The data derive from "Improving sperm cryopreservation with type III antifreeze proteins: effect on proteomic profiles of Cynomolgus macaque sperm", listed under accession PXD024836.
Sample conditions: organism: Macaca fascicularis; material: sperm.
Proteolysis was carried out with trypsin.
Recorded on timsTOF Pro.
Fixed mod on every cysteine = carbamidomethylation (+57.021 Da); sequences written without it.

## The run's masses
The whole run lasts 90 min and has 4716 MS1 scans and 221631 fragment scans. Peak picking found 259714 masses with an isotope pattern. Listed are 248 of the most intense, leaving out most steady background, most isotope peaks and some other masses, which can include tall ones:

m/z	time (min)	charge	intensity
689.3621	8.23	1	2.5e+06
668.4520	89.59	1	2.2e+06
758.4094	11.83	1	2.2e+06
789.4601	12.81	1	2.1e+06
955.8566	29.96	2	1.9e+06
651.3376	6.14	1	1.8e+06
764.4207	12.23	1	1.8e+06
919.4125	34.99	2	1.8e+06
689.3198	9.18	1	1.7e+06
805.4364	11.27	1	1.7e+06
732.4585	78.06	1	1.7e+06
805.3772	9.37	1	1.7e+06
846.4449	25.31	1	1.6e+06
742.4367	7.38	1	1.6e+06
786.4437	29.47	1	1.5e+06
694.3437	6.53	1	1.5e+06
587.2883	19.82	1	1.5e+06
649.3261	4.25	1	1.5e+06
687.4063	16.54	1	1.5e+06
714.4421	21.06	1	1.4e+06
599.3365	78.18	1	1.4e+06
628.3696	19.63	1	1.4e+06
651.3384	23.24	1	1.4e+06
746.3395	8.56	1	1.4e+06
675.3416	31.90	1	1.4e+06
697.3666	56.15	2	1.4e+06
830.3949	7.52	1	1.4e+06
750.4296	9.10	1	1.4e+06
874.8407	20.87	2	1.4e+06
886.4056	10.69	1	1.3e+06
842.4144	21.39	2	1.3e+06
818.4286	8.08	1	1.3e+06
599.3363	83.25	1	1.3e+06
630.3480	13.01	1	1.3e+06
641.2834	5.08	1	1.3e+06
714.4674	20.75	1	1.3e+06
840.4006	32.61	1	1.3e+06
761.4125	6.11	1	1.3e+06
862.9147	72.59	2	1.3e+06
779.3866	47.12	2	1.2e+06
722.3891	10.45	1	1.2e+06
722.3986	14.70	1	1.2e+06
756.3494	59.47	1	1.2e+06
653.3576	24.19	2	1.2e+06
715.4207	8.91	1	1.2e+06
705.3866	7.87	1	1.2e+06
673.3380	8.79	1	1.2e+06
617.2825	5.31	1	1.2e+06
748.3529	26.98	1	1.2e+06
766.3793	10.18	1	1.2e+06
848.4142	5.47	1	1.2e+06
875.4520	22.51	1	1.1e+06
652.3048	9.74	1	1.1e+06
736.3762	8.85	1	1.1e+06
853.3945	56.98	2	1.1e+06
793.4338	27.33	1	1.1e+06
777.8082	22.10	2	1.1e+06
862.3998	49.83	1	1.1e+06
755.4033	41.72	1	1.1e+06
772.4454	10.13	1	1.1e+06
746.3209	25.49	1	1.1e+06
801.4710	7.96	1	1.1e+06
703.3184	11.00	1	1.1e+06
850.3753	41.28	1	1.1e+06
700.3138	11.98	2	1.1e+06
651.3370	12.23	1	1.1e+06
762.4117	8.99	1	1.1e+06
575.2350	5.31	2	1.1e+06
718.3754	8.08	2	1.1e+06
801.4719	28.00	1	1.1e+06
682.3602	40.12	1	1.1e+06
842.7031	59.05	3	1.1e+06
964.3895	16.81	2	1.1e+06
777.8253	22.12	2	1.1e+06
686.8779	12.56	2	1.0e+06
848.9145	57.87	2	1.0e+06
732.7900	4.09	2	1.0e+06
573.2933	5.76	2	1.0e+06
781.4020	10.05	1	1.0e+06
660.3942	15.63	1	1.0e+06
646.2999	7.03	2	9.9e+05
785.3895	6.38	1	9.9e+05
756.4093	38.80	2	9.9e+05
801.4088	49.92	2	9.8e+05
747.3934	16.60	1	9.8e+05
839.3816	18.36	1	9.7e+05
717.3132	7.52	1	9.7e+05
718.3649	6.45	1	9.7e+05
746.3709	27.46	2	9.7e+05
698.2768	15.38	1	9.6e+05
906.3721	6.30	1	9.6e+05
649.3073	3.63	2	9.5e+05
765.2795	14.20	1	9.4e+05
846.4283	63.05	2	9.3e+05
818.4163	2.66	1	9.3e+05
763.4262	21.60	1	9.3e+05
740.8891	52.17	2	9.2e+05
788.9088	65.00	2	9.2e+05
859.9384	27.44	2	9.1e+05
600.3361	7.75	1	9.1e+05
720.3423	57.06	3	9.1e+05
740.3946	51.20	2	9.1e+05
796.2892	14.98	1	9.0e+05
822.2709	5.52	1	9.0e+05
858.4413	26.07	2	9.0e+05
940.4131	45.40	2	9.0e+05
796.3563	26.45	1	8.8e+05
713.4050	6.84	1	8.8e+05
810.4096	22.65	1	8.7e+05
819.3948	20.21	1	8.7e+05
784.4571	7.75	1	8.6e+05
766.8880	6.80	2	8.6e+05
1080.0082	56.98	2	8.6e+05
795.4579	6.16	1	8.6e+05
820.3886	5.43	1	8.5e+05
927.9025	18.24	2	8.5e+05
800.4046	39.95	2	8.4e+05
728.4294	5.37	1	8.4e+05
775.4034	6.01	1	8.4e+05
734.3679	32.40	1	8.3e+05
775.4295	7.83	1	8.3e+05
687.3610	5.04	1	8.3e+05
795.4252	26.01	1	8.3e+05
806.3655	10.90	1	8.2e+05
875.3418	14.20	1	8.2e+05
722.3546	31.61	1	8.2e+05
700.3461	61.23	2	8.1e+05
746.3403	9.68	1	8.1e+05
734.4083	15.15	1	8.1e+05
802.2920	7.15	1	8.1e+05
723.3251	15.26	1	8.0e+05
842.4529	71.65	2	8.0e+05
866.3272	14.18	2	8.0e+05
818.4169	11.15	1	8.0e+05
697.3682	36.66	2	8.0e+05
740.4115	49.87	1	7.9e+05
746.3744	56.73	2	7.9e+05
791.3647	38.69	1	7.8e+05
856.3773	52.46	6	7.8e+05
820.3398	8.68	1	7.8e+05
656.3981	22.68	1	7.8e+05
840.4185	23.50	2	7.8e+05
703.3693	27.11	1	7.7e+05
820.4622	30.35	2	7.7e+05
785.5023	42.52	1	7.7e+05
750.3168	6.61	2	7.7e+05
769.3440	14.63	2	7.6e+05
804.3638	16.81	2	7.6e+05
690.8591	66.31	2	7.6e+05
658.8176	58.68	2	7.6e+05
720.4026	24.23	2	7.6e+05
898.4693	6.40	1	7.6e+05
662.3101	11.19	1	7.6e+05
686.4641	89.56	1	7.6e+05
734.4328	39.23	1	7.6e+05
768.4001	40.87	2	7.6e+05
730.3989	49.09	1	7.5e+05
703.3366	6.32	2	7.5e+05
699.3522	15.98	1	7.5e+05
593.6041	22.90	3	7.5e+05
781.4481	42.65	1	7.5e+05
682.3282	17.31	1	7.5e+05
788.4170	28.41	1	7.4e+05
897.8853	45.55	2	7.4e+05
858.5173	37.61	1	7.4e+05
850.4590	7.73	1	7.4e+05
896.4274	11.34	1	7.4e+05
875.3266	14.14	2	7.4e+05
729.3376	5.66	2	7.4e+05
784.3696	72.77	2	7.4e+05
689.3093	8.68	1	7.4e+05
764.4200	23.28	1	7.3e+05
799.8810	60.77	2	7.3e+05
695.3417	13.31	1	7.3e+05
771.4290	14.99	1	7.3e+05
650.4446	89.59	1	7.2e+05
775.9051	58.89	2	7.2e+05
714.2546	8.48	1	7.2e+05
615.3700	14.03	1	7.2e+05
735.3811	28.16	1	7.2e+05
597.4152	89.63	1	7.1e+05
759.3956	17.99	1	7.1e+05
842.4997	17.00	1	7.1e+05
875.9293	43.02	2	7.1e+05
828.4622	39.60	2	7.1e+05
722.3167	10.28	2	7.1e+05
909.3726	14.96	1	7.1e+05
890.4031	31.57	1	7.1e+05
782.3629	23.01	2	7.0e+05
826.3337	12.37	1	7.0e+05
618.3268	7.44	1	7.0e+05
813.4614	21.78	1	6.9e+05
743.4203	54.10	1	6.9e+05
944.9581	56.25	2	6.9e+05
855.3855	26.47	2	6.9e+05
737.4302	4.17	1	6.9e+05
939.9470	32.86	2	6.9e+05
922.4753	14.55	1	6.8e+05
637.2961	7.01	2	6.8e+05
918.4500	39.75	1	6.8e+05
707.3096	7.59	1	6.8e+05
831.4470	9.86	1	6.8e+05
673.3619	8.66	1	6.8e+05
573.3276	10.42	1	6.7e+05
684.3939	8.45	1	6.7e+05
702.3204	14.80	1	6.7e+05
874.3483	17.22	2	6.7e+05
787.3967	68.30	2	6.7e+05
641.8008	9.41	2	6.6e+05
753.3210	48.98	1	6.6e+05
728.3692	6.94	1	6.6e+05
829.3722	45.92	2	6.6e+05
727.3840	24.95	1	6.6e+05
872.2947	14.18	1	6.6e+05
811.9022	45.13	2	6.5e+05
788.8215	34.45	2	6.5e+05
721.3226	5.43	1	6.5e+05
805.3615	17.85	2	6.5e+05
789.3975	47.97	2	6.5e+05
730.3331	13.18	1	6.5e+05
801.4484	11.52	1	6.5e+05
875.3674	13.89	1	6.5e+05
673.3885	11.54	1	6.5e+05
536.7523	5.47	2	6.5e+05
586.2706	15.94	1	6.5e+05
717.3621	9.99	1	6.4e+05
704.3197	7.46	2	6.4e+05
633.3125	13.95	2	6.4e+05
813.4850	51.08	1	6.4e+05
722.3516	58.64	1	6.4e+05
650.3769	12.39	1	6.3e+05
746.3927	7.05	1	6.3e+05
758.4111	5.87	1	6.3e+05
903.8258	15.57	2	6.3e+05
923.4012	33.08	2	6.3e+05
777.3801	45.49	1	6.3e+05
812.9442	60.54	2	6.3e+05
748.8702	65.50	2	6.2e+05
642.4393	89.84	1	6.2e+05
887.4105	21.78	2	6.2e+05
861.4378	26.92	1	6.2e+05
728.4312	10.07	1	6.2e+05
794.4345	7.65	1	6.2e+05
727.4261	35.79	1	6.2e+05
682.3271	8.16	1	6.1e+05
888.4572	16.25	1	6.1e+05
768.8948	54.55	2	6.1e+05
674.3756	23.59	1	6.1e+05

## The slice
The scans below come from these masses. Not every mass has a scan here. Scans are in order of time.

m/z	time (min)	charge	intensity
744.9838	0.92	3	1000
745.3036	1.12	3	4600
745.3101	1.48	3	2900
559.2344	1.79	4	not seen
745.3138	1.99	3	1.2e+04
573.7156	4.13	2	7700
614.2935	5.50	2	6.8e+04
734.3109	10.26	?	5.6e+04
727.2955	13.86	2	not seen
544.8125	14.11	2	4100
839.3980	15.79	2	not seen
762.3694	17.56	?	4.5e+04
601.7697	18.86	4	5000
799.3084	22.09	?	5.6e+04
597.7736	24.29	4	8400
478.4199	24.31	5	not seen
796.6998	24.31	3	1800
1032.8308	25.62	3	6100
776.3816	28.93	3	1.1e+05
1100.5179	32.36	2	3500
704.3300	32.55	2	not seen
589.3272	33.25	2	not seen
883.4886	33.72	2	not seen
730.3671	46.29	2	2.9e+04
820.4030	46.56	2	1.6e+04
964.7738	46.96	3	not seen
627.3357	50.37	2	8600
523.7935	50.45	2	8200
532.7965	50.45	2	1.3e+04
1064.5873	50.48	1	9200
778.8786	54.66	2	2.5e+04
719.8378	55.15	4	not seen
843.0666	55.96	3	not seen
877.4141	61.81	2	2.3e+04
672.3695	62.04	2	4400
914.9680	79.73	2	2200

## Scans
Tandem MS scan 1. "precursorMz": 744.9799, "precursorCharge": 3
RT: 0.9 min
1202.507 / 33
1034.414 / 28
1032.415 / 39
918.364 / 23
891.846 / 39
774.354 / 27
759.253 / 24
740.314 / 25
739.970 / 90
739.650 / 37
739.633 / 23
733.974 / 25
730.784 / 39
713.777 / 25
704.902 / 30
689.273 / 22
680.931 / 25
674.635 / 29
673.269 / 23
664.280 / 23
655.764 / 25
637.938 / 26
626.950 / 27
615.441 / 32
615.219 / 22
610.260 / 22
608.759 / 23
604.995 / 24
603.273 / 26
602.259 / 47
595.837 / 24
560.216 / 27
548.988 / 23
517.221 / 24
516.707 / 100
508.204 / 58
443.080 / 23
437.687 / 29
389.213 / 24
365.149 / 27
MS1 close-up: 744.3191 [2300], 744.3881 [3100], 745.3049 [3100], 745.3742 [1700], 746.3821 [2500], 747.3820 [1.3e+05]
Fragment ions: {"774.354": "y8", "689.273": "b7", "918.364": "b9 +TQ", "1032.415": "b10 +N", "516.707": "b10++", "608.759": "b12++ +PS", "615.219": "b6-NH3", "508.204": "b10-NH3++", "664.280": "b13-NH3++"}
Possible sequences: {"GGQDHHGTQNPSQDQGNSPSGK": 0.60}

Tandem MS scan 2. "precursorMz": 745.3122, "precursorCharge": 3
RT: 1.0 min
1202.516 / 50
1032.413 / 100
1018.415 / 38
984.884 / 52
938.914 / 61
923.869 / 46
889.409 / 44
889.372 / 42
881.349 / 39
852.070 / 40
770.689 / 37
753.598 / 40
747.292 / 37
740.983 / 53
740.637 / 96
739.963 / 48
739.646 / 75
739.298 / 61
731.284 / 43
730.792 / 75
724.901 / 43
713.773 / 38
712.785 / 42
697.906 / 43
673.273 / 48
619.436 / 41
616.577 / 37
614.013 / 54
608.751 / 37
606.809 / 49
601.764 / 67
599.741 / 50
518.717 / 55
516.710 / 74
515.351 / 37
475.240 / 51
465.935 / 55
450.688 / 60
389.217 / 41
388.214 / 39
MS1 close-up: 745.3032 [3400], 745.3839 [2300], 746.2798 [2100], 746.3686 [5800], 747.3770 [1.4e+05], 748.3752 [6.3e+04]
Fragment ions: {"388.214": "y4", "475.240": "y5 +S", "1202.516": "y12", "601.764": "y12++", "938.914": "y18++", "1032.413": "b10", "516.710": "b10++", "608.751": "b12++ +PS", "673.273": "b13++ +Q[+0.9840]", "730.792": "b14++ +D", "923.869": "b18++", "450.688": "b9-H2O++", "599.741": "b12-H2O++", "739.298": "prec-H2O+++", "739.646": "prec-NH3+++"}
Possible sequences: {"GGQDHHGTQNPSQ[+0.9840]DQGNSPSGK": 0.60, "GGQDHHGTQNPSQDQGN[+0.9840]SPSGK": 0.10}
These differ only in where the modification sits.

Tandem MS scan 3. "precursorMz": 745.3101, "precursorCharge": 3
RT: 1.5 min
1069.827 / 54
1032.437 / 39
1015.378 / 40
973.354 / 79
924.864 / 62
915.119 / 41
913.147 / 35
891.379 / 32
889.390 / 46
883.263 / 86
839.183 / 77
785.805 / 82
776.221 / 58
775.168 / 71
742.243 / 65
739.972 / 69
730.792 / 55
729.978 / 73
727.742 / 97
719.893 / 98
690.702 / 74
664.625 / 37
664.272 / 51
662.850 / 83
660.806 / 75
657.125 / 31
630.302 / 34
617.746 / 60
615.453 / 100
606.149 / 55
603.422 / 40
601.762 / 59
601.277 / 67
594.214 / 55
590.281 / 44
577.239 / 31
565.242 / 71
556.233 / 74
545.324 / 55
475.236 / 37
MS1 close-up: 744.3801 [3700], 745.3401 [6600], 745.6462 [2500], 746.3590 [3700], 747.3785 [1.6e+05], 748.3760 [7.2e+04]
Fragment ions: {"889.390": "y9", "601.762": "y12++ +PSQ[+0.9840]", "1032.437": "b10", "565.242": "b11++ +P", "730.792": "b14++ +SQ[+0.9840]D", "1015.378": "b10-NH3", "556.233": "b11-H2O++", "664.272": "b13-H2O++", "785.805": "b15-H2O++"}
Possible sequences: {"GGQDHHGTQNPSQ[+0.9840]DQGNSPSGK": 0.30, "GGQDHHGTQN[+0.9840]PSQDQGNSPSGK": 0.10}
These differ only in where the modification sits.

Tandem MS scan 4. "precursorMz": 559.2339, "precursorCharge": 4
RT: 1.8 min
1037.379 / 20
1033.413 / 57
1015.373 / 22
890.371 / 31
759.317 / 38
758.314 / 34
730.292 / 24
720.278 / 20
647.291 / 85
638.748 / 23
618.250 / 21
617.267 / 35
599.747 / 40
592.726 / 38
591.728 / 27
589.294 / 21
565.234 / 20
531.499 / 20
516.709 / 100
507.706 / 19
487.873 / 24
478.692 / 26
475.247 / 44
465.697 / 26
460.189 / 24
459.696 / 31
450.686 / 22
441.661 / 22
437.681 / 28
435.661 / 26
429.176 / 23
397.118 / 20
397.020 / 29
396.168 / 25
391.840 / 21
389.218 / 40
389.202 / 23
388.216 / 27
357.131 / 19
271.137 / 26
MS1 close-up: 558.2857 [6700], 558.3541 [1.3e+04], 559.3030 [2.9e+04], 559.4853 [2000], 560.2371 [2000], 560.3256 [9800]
Fragment ions: {"388.216": "y4", "475.247": "y5 +S", "647.291": "y7 +GN[+0.9840]", "890.371": "y9 +DQ", "516.709": "b10++", "565.234": "b11++ +P", "730.292": "b14++ +SQD", "758.314": "y8-NH3", "450.686": "b9-H2O++", "1015.373": "b10-NH3", "507.706": "b10-H2O++", "599.747": "b12-H2O++"}
Possible sequences: {"GGQDHHGTQNPSQDQGN[+0.9840]SPSGK": 0.85}

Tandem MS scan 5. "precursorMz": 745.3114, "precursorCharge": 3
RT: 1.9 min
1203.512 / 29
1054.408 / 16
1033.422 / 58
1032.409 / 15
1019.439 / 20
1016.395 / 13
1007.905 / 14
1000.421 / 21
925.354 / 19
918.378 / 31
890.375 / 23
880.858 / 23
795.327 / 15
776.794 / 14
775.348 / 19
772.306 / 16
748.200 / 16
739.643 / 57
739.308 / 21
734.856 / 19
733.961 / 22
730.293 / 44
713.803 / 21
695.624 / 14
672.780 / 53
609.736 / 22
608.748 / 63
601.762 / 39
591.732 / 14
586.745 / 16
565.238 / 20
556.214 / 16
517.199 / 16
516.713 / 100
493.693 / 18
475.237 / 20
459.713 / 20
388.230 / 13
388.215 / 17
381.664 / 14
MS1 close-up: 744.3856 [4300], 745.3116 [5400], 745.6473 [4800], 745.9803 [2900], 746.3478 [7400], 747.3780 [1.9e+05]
The same neutral mass as scan 4, at another charge and at about the same time. Recurring here: scan 4's b10++, b11++, b14++, y4 and y9.
Fragment ions: {"388.215": "y4", "775.348": "y8", "890.375": "y9 +D", "601.762": "y12++ +PSQ", "918.378": "b9", "1032.409": "b10 +N", "516.713": "b10++", "565.238": "b11++ +P", "608.748": "b12++ +S", "672.780": "b13++ +Q", "730.293": "b14++ +D", "1000.421": "y10-H2O", "713.803": "y14-H2O++", "772.306": "b8-H2O", "739.308": "prec-H2O+++", "739.643": "prec-NH3+++"}
Possible sequences: {"GGQDHHGTQNPSQDQGN[+0.9840]SPSGK": 0.75, "GGQDHHGTQNPSQDQ[+0.9840]GNSPSGK": 0.10}
These differ only in where the modification sits.

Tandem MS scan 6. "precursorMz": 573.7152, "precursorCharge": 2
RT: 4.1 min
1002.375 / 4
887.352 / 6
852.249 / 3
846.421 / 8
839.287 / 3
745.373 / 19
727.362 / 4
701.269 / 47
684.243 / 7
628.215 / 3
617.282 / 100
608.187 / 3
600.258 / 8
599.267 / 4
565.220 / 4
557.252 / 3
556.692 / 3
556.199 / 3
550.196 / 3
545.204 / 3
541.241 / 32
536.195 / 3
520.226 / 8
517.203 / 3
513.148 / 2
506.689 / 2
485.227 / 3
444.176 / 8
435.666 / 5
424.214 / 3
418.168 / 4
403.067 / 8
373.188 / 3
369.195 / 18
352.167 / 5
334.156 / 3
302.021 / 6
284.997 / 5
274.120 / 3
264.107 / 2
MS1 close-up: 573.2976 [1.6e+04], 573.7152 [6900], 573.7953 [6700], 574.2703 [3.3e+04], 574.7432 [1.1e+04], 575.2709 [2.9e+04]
Fragment ions: {"369.195": "y3 +HGR", "541.241": "y5 +GD", "701.269": "y6 +C", "887.352": "y7 +W", "444.176": "y7++", "1002.375": "y8 +D", "545.204": "y9++ +S", "352.167": "y3-NH3", "684.243": "y6-NH3", "435.666": "y7-NH3++", "536.195": "y9-H2O++"}
Possible sequences: {"GSDWCGDHGR": 0.99}

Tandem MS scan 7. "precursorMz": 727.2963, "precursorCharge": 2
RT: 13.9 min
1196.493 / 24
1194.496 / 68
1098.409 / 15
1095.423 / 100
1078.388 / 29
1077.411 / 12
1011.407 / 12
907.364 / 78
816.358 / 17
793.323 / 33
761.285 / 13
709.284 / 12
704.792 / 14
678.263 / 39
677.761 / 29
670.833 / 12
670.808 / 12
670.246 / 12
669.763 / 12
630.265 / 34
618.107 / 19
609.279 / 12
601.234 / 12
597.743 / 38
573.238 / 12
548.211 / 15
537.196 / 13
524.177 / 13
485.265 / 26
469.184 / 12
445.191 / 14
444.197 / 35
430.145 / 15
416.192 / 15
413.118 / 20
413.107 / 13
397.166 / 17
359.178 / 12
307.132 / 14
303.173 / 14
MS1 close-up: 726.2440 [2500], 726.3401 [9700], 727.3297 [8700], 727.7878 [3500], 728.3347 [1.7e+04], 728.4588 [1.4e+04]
Fragment ions: {"444.197": "y3 +HCK", "630.265": "y5 +AD", "793.323": "y6 +Y", "397.166": "y6++", "907.364": "y7 +N", "1095.423": "y9 +GM", "548.211": "y9++", "1194.496": "y10 +V", "597.743": "y10++", "677.761": "y11++ +C", "359.178": "b3 +VCV", "416.192": "b4 +G", "1077.411": "y9-H2O", "1078.388": "y9-NH3", "413.118": "int DHC", "678.263": "y11++ iso1"}
Possible sequences: {"VCVGMNYADHCK": 0.99}

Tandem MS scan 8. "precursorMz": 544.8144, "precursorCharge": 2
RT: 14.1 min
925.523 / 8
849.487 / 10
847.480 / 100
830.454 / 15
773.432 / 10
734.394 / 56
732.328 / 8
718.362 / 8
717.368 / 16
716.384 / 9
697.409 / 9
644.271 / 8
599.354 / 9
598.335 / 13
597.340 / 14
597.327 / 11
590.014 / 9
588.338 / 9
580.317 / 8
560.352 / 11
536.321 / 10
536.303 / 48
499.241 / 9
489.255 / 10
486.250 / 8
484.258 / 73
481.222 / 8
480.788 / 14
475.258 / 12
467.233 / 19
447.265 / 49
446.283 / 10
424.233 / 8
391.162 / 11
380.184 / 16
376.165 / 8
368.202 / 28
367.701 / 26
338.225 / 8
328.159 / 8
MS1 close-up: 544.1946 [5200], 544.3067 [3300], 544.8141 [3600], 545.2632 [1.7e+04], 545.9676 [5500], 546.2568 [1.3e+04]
Fragment ions: {"484.258": "y4", "597.340": "y5 +I", "734.394": "y6 +H", "367.701": "y6++", "847.480": "y7 +L", "480.788": "y8++ +I", "467.233": "y4-NH3", "580.317": "y5-NH3", "716.384": "y6-H2O", "717.368": "y6-NH3", "830.454": "y7-NH3", "475.258": "b4-NH3", "588.338": "b5-NH3", "536.303": "prec-NH3++", "489.255": "int HIHT"}
Possible sequences: {"QILHIHTAR": 0.99}

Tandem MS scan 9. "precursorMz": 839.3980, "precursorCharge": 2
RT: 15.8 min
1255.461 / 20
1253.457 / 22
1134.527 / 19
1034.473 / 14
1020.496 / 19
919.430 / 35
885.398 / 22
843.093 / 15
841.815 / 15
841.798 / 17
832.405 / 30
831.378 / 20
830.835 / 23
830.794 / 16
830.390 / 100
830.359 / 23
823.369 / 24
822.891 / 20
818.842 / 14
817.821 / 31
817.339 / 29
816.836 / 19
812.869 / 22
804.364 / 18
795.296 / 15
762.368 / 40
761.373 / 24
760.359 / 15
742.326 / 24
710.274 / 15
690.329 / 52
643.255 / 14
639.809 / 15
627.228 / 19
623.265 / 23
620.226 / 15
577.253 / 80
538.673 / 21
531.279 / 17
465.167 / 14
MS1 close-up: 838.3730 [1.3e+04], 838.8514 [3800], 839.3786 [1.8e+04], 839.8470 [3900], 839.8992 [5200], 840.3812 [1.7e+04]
Fragment ions: {"577.253": "y5", "690.329": "y6 +L", "761.373": "y7 +A", "832.405": "y8 +A", "919.430": "y9 +S", "1020.496": "y10 +T", "1134.527": "y11 +N", "639.809": "y13++ +GS", "742.326": "b8-NH3", "830.390": "prec-H2O++"}
Possible sequences: {"QLSAGSNTSAALTEDGR": 0.99}

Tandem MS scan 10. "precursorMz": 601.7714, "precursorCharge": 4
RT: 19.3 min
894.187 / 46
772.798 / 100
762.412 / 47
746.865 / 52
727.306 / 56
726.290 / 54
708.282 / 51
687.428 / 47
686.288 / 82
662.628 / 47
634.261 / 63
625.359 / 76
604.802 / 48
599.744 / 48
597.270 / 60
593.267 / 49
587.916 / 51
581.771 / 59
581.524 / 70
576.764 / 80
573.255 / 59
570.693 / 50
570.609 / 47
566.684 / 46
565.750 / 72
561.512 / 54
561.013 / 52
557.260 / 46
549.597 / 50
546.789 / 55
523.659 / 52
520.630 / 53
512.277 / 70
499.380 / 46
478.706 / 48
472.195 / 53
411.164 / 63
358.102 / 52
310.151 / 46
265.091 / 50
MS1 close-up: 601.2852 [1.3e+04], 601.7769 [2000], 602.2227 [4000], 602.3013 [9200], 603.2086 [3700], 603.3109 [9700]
Fragment ions: {"512.277": "y4", "625.359": "y5 +I", "762.412": "y6 +H", "604.802": "y10++", "746.865": "y12++ +HF", "411.164": "b4", "726.290": "b7 +SLD", "634.261": "b12++", "472.195": "b13+++ +M[+15.9949]", "593.267": "b6-H2O", "708.282": "b7-H2O", "597.270": "prec-H2O++++"}
Possible sequences: {"GSEHSLDGEHFAM[+15.9949]EVHIVHEK": 0.90}

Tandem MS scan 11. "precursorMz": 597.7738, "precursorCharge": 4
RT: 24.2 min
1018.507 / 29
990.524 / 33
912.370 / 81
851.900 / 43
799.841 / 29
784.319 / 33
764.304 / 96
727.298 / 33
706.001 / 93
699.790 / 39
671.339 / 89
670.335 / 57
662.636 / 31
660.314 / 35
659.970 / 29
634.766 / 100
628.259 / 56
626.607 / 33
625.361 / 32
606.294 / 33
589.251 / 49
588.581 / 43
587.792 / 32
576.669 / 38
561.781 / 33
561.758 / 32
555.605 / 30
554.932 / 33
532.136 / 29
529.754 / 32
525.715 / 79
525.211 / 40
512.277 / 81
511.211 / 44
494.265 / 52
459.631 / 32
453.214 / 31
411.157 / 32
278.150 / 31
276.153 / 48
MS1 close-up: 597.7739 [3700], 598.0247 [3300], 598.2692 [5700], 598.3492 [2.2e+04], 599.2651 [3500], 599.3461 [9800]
Compared with scan 10, this peptide measures about 15.99 Da lighter. The peaks in common include scan 10's b4, y4 and y5.
Fragment ions: {"276.153": "y2 +EK", "512.277": "y4 +VH", "625.361": "y5 +I", "990.524": "y8 +EVH", "670.335": "y11++ +FAM", "554.932": "y14+++ +GEH", "561.758": "y19++++", "411.157": "b4", "912.370": "b9", "525.211": "b10++ +H", "699.790": "b13++ +FAM", "764.304": "b14++ +E", "588.581": "b16+++ +VH", "494.265": "y4-H2O", "587.792": "y10-H2O++"}
Possible sequences: {"GSEHSLDGEHFAMEVHIVHEK": 0.90}

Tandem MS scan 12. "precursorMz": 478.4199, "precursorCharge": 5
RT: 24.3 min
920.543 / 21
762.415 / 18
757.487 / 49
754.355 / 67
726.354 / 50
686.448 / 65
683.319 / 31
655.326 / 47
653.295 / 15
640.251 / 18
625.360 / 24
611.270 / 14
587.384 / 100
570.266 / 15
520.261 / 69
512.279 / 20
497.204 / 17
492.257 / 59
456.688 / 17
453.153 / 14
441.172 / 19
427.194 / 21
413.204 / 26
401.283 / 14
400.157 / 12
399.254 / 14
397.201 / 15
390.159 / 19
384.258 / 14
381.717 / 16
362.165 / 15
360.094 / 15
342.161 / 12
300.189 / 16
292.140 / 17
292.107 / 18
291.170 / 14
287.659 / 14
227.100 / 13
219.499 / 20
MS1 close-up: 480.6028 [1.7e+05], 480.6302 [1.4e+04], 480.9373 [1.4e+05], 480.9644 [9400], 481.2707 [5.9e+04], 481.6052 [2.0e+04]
Compared with scan 10, the neutral mass is about 15.99 Da lighter. Recurring here: that scan's y4, y5 and y6.
Fragment ions: {"413.204": "y3 +HEK", "512.279": "y4 +V", "625.360": "y5 +I", "762.415": "y6 +H", "381.717": "y6++", "611.270": "b6", "456.688": "b9++ +DGE"}
Possible sequences: {"GSEHSLDGEHFAMEVHIVHEK": 0.90}

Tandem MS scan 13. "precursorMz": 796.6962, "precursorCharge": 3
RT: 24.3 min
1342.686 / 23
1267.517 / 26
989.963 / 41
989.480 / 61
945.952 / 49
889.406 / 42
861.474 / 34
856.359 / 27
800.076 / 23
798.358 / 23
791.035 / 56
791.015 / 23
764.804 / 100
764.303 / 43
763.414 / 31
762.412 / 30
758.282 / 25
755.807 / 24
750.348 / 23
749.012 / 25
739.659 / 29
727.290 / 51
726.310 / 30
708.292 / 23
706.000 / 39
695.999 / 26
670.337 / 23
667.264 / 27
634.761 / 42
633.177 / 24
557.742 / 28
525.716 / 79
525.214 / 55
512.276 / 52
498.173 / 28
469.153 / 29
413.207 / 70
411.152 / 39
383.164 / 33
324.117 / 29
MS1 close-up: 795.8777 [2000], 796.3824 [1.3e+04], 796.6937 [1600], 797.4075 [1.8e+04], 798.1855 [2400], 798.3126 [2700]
The same neutral mass as scan 11, at another charge and at about the same time. Shared peaks include scan 11's b4, b10++, b14++, y4 and y11++.
Fragment ions: {"413.207": "y3 +HEK", "512.276": "y4 +V", "762.412": "y6 +HI", "861.474": "y7 +V", "670.337": "y11++", "889.406": "y15++", "945.952": "y16++ +L", "989.480": "y17++ +S", "411.152": "b4", "726.310": "b7 +SLD", "525.214": "b10++ +GEH", "1267.517": "b12 +FA", "764.303": "b14++ +ME", "708.292": "b7-H2O", "383.164": "b8-H2O++", "791.035": "prec-NH3+++"}
Possible sequences: {"GSEHSLDGEHFAMEVHIVHEK": 0.99}

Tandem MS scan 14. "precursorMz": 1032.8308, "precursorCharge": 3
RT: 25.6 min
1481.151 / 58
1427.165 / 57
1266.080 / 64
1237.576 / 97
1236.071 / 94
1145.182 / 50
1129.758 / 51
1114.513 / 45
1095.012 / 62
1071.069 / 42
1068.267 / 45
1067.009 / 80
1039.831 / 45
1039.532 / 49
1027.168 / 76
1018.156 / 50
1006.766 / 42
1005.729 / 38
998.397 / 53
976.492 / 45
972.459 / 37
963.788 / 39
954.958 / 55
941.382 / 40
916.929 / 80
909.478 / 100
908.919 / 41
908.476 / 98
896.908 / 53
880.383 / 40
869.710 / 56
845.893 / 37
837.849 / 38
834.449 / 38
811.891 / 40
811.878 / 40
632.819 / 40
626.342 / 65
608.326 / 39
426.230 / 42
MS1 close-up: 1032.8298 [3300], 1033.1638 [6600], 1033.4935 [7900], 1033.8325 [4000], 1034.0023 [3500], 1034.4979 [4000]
Fragment ions: {"626.342": "y6", "426.230": "y9++ +PGA", "632.819": "y14++", "896.908": "y20++", "908.476": "b9", "916.929": "b19++", "1095.012": "b23++", "1236.071": "b27++", "1427.165": "b31++", "608.326": "y6-H2O", "1114.513": "b24-H2O++", "1027.168": "prec-NH3+++", "909.478": "b9 iso1"}
Possible sequences: {"ALKPSAPNEPPTTGDPDGSPTTGGPGAPGEVPK": 0.60}

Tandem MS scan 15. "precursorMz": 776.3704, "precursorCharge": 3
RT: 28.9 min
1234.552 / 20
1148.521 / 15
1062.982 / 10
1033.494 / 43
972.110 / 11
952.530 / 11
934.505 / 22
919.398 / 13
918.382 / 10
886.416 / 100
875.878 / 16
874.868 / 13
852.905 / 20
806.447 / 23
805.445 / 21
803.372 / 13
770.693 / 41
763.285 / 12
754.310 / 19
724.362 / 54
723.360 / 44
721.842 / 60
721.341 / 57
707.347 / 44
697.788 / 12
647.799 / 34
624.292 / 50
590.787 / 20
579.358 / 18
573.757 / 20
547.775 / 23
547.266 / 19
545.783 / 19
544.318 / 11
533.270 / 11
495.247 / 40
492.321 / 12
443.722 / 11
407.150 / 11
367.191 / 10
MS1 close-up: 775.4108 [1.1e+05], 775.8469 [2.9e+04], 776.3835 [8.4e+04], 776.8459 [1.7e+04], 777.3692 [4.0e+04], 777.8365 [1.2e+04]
Fragment ions: {"367.191": "y3 +YGK", "495.247": "y4 +Q", "624.292": "y5 +E", "723.360": "y6 +V", "886.416": "y7 +Y", "443.722": "y7++", "1033.494": "y8 +F", "1234.552": "y10 +SN", "697.788": "y11++ +C", "874.868": "y14++ +PEQ", "918.382": "y15++ +S", "492.321": "b4", "579.358": "b5 +S", "805.445": "b7 +PE", "547.266": "b9++ +QC", "590.787": "b10++ +S", "647.799": "b11++ +N", "721.341": "b12++ +F", "770.693": "prec-NH3+++", "721.842": "b12++ iso1"}
Possible sequences: {"KLHLSPEQCSNFYVEQYGK": 0.99}

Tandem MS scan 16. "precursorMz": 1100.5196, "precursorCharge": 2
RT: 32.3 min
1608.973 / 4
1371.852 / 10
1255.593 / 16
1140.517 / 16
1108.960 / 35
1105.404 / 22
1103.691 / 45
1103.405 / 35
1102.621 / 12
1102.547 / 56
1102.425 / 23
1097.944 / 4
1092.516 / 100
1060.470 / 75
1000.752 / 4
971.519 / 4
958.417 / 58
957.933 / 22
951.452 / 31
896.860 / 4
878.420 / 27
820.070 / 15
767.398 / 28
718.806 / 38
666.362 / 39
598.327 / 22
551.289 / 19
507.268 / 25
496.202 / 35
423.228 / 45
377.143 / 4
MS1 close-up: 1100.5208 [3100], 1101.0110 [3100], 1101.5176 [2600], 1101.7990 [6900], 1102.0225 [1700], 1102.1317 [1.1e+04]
Fragment ions: {"1060.470": "y10", "957.933": "y18++", "423.228": "b4", "767.398": "b8", "878.420": "b9-H2O"}
Possible sequences: {"TAIHTAATEMLGGPGIESQCR": 0.90}

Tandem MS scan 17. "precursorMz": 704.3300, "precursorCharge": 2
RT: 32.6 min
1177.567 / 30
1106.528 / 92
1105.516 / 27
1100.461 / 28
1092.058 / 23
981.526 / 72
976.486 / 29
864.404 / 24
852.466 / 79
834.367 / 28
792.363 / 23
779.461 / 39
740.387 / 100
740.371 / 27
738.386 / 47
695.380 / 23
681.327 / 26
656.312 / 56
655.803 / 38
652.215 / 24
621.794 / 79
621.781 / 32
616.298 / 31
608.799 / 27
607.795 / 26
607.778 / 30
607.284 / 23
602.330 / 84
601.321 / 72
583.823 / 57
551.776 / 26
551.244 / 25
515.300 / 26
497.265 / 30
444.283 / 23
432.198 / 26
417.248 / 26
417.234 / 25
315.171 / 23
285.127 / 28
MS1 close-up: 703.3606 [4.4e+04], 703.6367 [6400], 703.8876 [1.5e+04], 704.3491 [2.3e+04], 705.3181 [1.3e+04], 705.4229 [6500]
Fragment ions: {"616.298": "y5", "834.367": "y7 +SM", "1100.461": "y9 +HE", "607.284": "y10++ +L", "655.803": "y11++ +P", "792.363": "b7", "432.198": "b8++ +A", "976.486": "b9 +L", "1105.516": "b10 +E", "621.794": "b11++ +H"}
Possible sequences: {"PPLHESMALEHF": 0.99}

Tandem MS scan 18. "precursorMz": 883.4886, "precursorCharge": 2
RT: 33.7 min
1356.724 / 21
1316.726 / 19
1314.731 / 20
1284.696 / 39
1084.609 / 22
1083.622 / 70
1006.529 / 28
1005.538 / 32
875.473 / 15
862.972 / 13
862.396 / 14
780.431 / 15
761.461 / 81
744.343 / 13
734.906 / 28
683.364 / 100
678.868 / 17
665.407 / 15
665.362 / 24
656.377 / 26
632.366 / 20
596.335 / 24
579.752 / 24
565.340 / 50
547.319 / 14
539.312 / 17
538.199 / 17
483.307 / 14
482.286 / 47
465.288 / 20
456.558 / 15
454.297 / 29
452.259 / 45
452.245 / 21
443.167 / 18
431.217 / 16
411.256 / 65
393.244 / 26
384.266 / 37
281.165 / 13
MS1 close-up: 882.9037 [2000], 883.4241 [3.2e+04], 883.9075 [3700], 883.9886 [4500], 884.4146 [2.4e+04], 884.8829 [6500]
Fragment ions: {"452.259": "y4", "565.340": "y5 +L", "761.461": "y7 +PV", "1083.622": "y10 +PPQ", "1284.696": "y13 +GGS", "734.906": "y15++ +LA", "411.256": "b4", "482.286": "b5 +A", "539.312": "b6 +G", "596.335": "b7 +G", "683.364": "b8 +S", "1005.538": "b11 +PPQ", "1314.731": "b14 +PVL", "393.244": "b4-H2O", "665.362": "b8-H2O", "454.297": "a5"}
Possible sequences: {"SPLLAGGSPPQPVLPAHK": 0.98}

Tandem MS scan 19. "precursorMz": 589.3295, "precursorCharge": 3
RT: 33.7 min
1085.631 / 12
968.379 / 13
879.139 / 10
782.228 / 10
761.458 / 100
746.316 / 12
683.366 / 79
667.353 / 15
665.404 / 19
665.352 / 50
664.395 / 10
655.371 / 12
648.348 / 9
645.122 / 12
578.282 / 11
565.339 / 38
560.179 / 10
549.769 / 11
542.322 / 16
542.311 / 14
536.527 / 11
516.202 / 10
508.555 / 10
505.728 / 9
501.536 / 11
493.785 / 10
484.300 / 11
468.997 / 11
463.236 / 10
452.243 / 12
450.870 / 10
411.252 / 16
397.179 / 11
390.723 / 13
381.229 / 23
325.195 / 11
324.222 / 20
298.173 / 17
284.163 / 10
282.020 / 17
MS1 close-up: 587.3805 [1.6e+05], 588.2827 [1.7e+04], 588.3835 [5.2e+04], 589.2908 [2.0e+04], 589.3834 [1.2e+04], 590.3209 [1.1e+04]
The same neutral mass as scan 18, at another charge and at about the same time. The peaks in common include scan 18's b4, b8, y5 and y7.
Fragment ions: {"565.339": "y5", "761.458": "y7 +PV", "381.229": "y7++", "493.785": "y9++ +PQ", "542.311": "y10++ +P", "298.173": "b3 +SPL", "411.252": "b4 +L", "683.366": "b8", "665.352": "b8-H2O", "655.371": "a8"}
Possible sequences: {"SPLLAGGSPPQPVLPAHK": 0.90}

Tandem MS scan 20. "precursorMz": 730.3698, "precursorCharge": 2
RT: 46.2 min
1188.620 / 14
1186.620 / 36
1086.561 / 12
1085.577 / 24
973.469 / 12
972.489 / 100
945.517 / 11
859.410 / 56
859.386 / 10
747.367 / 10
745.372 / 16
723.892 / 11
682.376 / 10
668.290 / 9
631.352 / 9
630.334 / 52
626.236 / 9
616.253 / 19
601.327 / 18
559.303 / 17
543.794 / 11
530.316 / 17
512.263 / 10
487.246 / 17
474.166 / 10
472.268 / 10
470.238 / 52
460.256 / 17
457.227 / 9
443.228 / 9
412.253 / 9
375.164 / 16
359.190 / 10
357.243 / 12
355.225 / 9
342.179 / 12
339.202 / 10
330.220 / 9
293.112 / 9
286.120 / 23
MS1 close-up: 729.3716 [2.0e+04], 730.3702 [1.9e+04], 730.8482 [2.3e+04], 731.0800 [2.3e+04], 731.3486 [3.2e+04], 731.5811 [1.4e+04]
Fragment ions: {"357.243": "y3 +LPK", "472.268": "y4 +D", "559.303": "y5 +S", "630.334": "y6 +A", "745.372": "y7 +D", "859.410": "y8 +N", "972.489": "y9 +L", "1085.577": "y10 +L", "1186.620": "y11 +T", "375.164": "b4", "601.327": "b6 +LL", "470.238": "b5-H2O"}
Possible sequences: {"AAMTLLNDASDLPK": 0.99}

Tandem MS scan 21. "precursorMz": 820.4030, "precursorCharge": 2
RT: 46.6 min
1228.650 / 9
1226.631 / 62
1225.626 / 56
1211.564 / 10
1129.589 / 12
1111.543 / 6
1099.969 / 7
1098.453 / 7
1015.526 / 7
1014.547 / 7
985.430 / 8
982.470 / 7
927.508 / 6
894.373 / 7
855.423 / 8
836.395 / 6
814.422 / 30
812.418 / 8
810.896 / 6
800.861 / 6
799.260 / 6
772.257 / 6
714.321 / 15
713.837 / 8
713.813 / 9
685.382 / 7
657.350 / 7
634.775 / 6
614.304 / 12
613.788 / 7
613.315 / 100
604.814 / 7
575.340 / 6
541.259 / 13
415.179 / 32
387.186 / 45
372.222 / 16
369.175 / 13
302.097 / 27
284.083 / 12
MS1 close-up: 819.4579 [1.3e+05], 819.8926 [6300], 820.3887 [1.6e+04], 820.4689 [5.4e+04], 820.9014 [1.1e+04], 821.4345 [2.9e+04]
Fragment ions: {"372.222": "y3 +QPK", "685.382": "y6 +EAI", "814.422": "y7 +E", "927.508": "y8 +L", "1014.547": "y9 +S", "1225.626": "y11 +PN", "613.315": "y11++", "302.097": "b3 +EGD", "415.179": "b4 +I", "1111.543": "y10-NH3", "604.814": "y11-NH3++", "284.083": "b3-H2O", "387.186": "a4", "541.259": "int PNSLE", "1226.631": "y11 iso1"}
Possible sequences: {"EGDIPNSLEEAIQPK": 0.99}

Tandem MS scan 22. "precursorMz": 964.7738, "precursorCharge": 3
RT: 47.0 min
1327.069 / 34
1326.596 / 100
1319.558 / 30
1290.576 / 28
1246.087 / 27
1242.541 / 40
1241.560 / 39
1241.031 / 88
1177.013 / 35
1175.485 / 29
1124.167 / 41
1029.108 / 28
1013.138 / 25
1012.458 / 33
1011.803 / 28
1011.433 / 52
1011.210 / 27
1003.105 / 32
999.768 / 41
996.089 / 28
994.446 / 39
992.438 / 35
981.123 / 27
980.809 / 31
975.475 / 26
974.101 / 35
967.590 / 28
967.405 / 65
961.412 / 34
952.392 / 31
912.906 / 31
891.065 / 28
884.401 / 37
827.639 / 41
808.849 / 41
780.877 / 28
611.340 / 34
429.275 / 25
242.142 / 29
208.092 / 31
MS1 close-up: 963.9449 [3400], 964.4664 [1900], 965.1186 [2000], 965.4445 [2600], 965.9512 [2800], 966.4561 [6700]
Fragment ions: {"994.446": "y16++", "1177.013": "y19++ +AMY", "1241.031": "y20++ +Q", "1290.576": "y21++ +V", "884.401": "y22+++ +A", "611.340": "b6"}
Possible sequences: {"LQAVQAMYQISQEEHSQLQEQM[+15.9949]EK": 0.50, "LQAVQAM[+15.9949]YQISQEEHSQLQEQMEK": 0.10}
These differ only in where the modification sits.

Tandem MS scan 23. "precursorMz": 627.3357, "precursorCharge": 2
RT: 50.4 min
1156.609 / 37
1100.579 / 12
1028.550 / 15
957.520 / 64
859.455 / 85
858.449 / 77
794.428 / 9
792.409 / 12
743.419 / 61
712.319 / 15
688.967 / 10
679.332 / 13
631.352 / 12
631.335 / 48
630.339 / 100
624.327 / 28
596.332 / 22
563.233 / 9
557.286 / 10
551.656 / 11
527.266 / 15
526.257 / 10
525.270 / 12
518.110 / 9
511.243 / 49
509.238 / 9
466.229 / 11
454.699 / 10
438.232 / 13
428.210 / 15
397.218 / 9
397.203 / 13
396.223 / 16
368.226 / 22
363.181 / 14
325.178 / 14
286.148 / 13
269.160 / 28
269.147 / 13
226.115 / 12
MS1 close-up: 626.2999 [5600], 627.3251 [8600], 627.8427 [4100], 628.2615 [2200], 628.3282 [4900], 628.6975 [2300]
Fragment ions: {"363.181": "y3 +SEK", "630.339": "y6 +PAV", "743.419": "y7 +L", "858.449": "y8 +D", "957.520": "y9 +V", "1028.550": "y10 +A", "1156.609": "y12 +GA", "226.115": "b3 +PGA", "396.223": "b5 +AV", "511.243": "b6 +D", "624.327": "b7 +L", "792.409": "b9 +PA", "368.226": "a5", "596.332": "a7", "397.203": "int DLPA"}
Possible sequences: {"PGAAVDLPAVSEK": 0.99}

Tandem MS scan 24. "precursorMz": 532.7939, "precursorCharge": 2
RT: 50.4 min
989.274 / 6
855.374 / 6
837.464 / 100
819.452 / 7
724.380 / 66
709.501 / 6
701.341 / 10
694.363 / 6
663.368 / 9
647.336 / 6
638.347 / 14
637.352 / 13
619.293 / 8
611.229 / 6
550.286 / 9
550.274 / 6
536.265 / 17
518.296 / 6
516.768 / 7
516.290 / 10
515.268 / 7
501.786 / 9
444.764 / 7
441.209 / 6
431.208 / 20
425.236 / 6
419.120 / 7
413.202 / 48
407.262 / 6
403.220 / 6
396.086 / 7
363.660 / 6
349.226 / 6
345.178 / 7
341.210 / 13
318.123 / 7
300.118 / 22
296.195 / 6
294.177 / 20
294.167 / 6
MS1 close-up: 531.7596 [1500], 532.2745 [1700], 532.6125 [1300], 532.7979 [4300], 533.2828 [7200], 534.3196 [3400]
Fragment ions: {"294.177": "y2 +FK", "407.262": "y3 +I", "637.352": "y5 +ET", "724.380": "y6 +S", "837.464": "y7 +L", "341.210": "b3 +NLL", "819.452": "y7-H2O", "431.208": "int LSET"}
Possible sequences: {"NLLSETIFK": 0.99}

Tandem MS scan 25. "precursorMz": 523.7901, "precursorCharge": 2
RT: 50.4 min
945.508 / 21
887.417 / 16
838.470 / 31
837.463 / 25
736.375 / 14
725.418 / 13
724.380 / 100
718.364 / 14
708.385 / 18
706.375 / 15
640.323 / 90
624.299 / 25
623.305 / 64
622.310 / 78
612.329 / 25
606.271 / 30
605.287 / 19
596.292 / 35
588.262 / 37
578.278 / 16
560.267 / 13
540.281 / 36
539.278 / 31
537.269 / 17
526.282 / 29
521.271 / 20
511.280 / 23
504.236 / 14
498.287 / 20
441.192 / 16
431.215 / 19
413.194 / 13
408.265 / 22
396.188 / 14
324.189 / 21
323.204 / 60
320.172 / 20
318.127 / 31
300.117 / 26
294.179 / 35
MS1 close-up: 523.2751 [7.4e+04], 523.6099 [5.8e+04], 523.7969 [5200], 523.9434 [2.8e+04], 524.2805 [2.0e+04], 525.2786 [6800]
Fragment ions: no assignments
Possible sequences: not identified

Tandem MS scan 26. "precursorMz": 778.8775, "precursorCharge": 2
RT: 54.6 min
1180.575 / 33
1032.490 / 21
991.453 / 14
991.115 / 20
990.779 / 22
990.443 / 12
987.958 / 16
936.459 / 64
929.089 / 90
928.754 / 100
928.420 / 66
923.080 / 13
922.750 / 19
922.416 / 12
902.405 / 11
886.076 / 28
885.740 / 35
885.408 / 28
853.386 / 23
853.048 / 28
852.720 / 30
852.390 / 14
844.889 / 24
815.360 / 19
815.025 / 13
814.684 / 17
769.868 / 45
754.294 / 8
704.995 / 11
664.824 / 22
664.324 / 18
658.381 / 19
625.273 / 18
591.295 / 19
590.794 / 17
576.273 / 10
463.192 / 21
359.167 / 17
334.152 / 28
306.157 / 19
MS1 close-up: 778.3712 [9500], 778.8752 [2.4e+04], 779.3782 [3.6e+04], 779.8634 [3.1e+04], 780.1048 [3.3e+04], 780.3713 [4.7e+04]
Fragment ions: {"625.273": "y5", "936.459": "y8 +PTI", "1180.575": "y10 +PF", "590.794": "y10++", "664.324": "y11++ +F", "359.167": "b3-H2O", "769.868": "prec-H2O++", "591.295": "y10++ iso1", "664.824": "y11++ iso1"}
Possible sequences: {"QTFPFPTIYEGEK": 0.90}

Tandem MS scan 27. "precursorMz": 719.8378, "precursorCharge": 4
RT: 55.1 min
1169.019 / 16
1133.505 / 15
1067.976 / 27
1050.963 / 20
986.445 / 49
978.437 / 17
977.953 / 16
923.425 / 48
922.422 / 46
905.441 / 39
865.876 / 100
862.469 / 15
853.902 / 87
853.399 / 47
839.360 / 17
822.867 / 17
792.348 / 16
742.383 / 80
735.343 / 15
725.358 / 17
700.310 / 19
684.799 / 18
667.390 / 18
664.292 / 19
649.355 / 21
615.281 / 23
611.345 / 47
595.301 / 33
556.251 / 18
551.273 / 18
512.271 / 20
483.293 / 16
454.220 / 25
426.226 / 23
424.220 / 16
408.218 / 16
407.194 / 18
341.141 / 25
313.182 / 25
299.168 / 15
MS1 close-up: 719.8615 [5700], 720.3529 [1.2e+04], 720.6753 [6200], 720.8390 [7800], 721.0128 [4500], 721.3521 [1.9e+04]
Fragment ions: {"407.194": "y3 +MEK", "664.292": "y5 +EQ", "792.348": "y6 +Q", "865.876": "y14++", "615.281": "y15+++ +I", "986.445": "y16++ +Q", "1067.976": "y17++ +Y", "1133.505": "y18++ +M", "1169.019": "y19++ +A", "313.182": "b3 +LQA", "611.345": "b6 +VQA", "742.383": "b7 +M", "905.441": "b8 +Y", "922.422": "b16++", "684.799": "y11-H2O++", "725.358": "b7-NH3", "977.953": "b17-NH3++", "299.168": "int QAV"}
Possible sequences: {"LQAVQAMYQISQEEHSQLQEQMEK": 0.90}

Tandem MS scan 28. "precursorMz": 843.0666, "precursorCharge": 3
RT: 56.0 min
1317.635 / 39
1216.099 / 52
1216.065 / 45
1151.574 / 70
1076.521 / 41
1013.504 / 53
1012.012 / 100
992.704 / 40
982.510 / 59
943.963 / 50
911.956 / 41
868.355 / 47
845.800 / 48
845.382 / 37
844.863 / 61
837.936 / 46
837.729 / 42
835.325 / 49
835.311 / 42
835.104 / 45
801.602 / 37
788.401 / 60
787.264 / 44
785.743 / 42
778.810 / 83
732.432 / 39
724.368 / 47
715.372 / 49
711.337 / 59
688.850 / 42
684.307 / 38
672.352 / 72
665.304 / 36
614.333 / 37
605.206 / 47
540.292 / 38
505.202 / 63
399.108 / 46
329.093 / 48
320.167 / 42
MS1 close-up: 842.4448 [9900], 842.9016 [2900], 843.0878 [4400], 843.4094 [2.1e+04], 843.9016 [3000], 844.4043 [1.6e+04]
Fragment ions: {"672.352": "y5", "982.510": "y9", "724.368": "y13++", "788.401": "y14++ +Q", "837.936": "y15++ +V", "1012.012": "y18++ +SNF", "1076.521": "y19++ +E", "505.202": "b4", "715.372": "y13-H2O++", "835.325": "b7-H2O"}
Possible sequences: {"PMFESNFVQVTHQGGPVFVNHR": 0.90}

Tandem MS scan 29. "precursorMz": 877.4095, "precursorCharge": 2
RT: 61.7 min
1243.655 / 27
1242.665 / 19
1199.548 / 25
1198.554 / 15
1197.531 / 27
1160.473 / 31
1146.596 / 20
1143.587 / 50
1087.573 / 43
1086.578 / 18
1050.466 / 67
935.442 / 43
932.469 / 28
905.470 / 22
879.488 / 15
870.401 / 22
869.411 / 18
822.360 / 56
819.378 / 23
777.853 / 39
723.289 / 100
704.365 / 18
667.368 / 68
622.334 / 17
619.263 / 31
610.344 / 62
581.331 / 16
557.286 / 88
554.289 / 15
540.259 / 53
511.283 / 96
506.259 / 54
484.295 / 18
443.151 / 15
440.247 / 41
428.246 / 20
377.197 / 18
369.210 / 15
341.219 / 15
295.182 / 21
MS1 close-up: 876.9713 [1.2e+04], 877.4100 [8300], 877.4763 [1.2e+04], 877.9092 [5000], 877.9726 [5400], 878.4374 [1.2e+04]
Fragment ions: {"377.197": "y3 +ETK", "723.289": "y6 +CDA", "822.360": "y7 +V", "935.442": "y8 +L", "1050.466": "y9 +D", "1197.531": "y10 +F", "428.246": "b4", "557.286": "b5 +E", "819.378": "b7 +FD", "932.469": "b8 +L", "540.259": "b5-NH3"}
Possible sequences: {"SLINEFDLVCDAETK": 0.99}
Further peaks fit a co-eluting peptide: SPAIAAVGPIEQLPDFK (2+), giving b4 369.210, b5 440.247, y4 506.259, b6 511.283, b8 667.368, y9 1086.578, y10 1143.587, y11 1242.665

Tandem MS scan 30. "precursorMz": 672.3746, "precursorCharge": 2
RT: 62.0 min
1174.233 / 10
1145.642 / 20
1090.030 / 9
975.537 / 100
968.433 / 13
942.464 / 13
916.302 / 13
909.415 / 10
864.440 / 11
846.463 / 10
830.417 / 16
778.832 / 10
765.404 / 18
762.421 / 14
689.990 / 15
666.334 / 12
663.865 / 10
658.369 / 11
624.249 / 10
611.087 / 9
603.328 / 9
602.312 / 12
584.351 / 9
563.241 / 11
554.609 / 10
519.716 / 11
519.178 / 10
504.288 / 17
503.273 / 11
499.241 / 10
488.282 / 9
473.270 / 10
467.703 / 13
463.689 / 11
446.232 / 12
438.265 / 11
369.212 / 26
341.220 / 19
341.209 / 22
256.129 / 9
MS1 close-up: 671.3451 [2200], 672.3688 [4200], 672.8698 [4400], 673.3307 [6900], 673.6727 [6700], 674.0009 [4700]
Fragment ions: {"503.273": "y4", "666.334": "y5 +Y", "765.404": "y6 +V", "975.537": "y8 +PI", "488.282": "y8++", "1145.642": "y10 +GI", "256.129": "b3 +PTG", "369.212": "b4 +I", "663.865": "prec-NH3++", "473.270": "int PIVY", "602.312": "int PIVYE"}
Possible sequences: {"PTGIPIVYELNK": 0.99}

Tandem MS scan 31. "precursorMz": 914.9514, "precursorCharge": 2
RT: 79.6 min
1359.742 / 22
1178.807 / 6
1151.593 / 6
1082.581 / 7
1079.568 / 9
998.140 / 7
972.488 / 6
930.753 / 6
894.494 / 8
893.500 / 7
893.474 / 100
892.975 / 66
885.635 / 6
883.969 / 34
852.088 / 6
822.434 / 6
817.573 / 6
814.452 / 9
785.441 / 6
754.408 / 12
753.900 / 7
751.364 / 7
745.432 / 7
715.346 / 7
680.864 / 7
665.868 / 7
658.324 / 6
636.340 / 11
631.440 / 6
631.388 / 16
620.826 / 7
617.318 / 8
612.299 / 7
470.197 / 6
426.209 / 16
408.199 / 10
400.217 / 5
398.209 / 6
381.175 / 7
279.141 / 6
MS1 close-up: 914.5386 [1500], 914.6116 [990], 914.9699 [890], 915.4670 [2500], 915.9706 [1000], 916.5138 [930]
Fragment ions: no assignments
Possible sequences: not identified

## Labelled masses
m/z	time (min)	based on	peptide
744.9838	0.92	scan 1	GGQDHHGTQNPSQDQGNSPSGK (uncertain)
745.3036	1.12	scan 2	GGQDHHGTQNPSQ[+0.9840]DQGNSPSGK (uncertain)
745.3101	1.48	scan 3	GGQDHHGTQNPSQ[+0.9840]DQGNSPSGK (only a guess)
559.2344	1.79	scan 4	GGQDHHGTQNPSQDQGN[+0.9840]SPSGK
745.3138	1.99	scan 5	GGQDHHGTQNPSQDQGN[+0.9840]SPSGK (site uncertain)
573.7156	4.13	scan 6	GSDWCGDHGR
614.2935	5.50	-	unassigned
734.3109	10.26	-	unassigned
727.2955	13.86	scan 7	VCVGMNYADHCK
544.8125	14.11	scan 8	QILHIHTAR
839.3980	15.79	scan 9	QLSAGSNTSAALTEDGR
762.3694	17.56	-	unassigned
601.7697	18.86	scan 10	GSEHSLDGEHFAM[+15.9949]EVHIVHEK
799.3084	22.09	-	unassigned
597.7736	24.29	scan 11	GSEHSLDGEHFAMEVHIVHEK
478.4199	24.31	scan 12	GSEHSLDGEHFAMEVHIVHEK
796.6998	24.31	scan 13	GSEHSLDGEHFAMEVHIVHEK
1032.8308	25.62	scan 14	ALKPSAPNEPPTTGDPDGSPTTGGPGAPGEVPK (uncertain)
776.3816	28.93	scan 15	KLHLSPEQCSNFYVEQYGK
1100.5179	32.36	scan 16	TAIHTAATEMLGGPGIESQCR
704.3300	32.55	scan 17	PPLHESMALEHF
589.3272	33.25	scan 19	SPLLAGGSPPQPVLPAHK
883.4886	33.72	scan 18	SPLLAGGSPPQPVLPAHK
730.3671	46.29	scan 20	AAMTLLNDASDLPK
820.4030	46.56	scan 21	EGDIPNSLEEAIQPK
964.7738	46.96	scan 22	LQAVQAMYQISQEEHSQLQEQM[+15.9949]EK (uncertain)
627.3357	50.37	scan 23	PGAAVDLPAVSEK
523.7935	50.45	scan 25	unassigned
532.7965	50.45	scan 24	NLLSETIFK
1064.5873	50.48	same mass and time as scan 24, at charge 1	NLLSETIFK
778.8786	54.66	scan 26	QTFPFPTIYEGEK
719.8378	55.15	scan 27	LQAVQAMYQISQEEHSQLQEQMEK
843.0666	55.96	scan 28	PMFESNFVQVTHQGGPVFVNHR
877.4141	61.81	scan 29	SLINEFDLVCDAETK
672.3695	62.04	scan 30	PTGIPIVYELNK
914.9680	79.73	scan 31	unassigned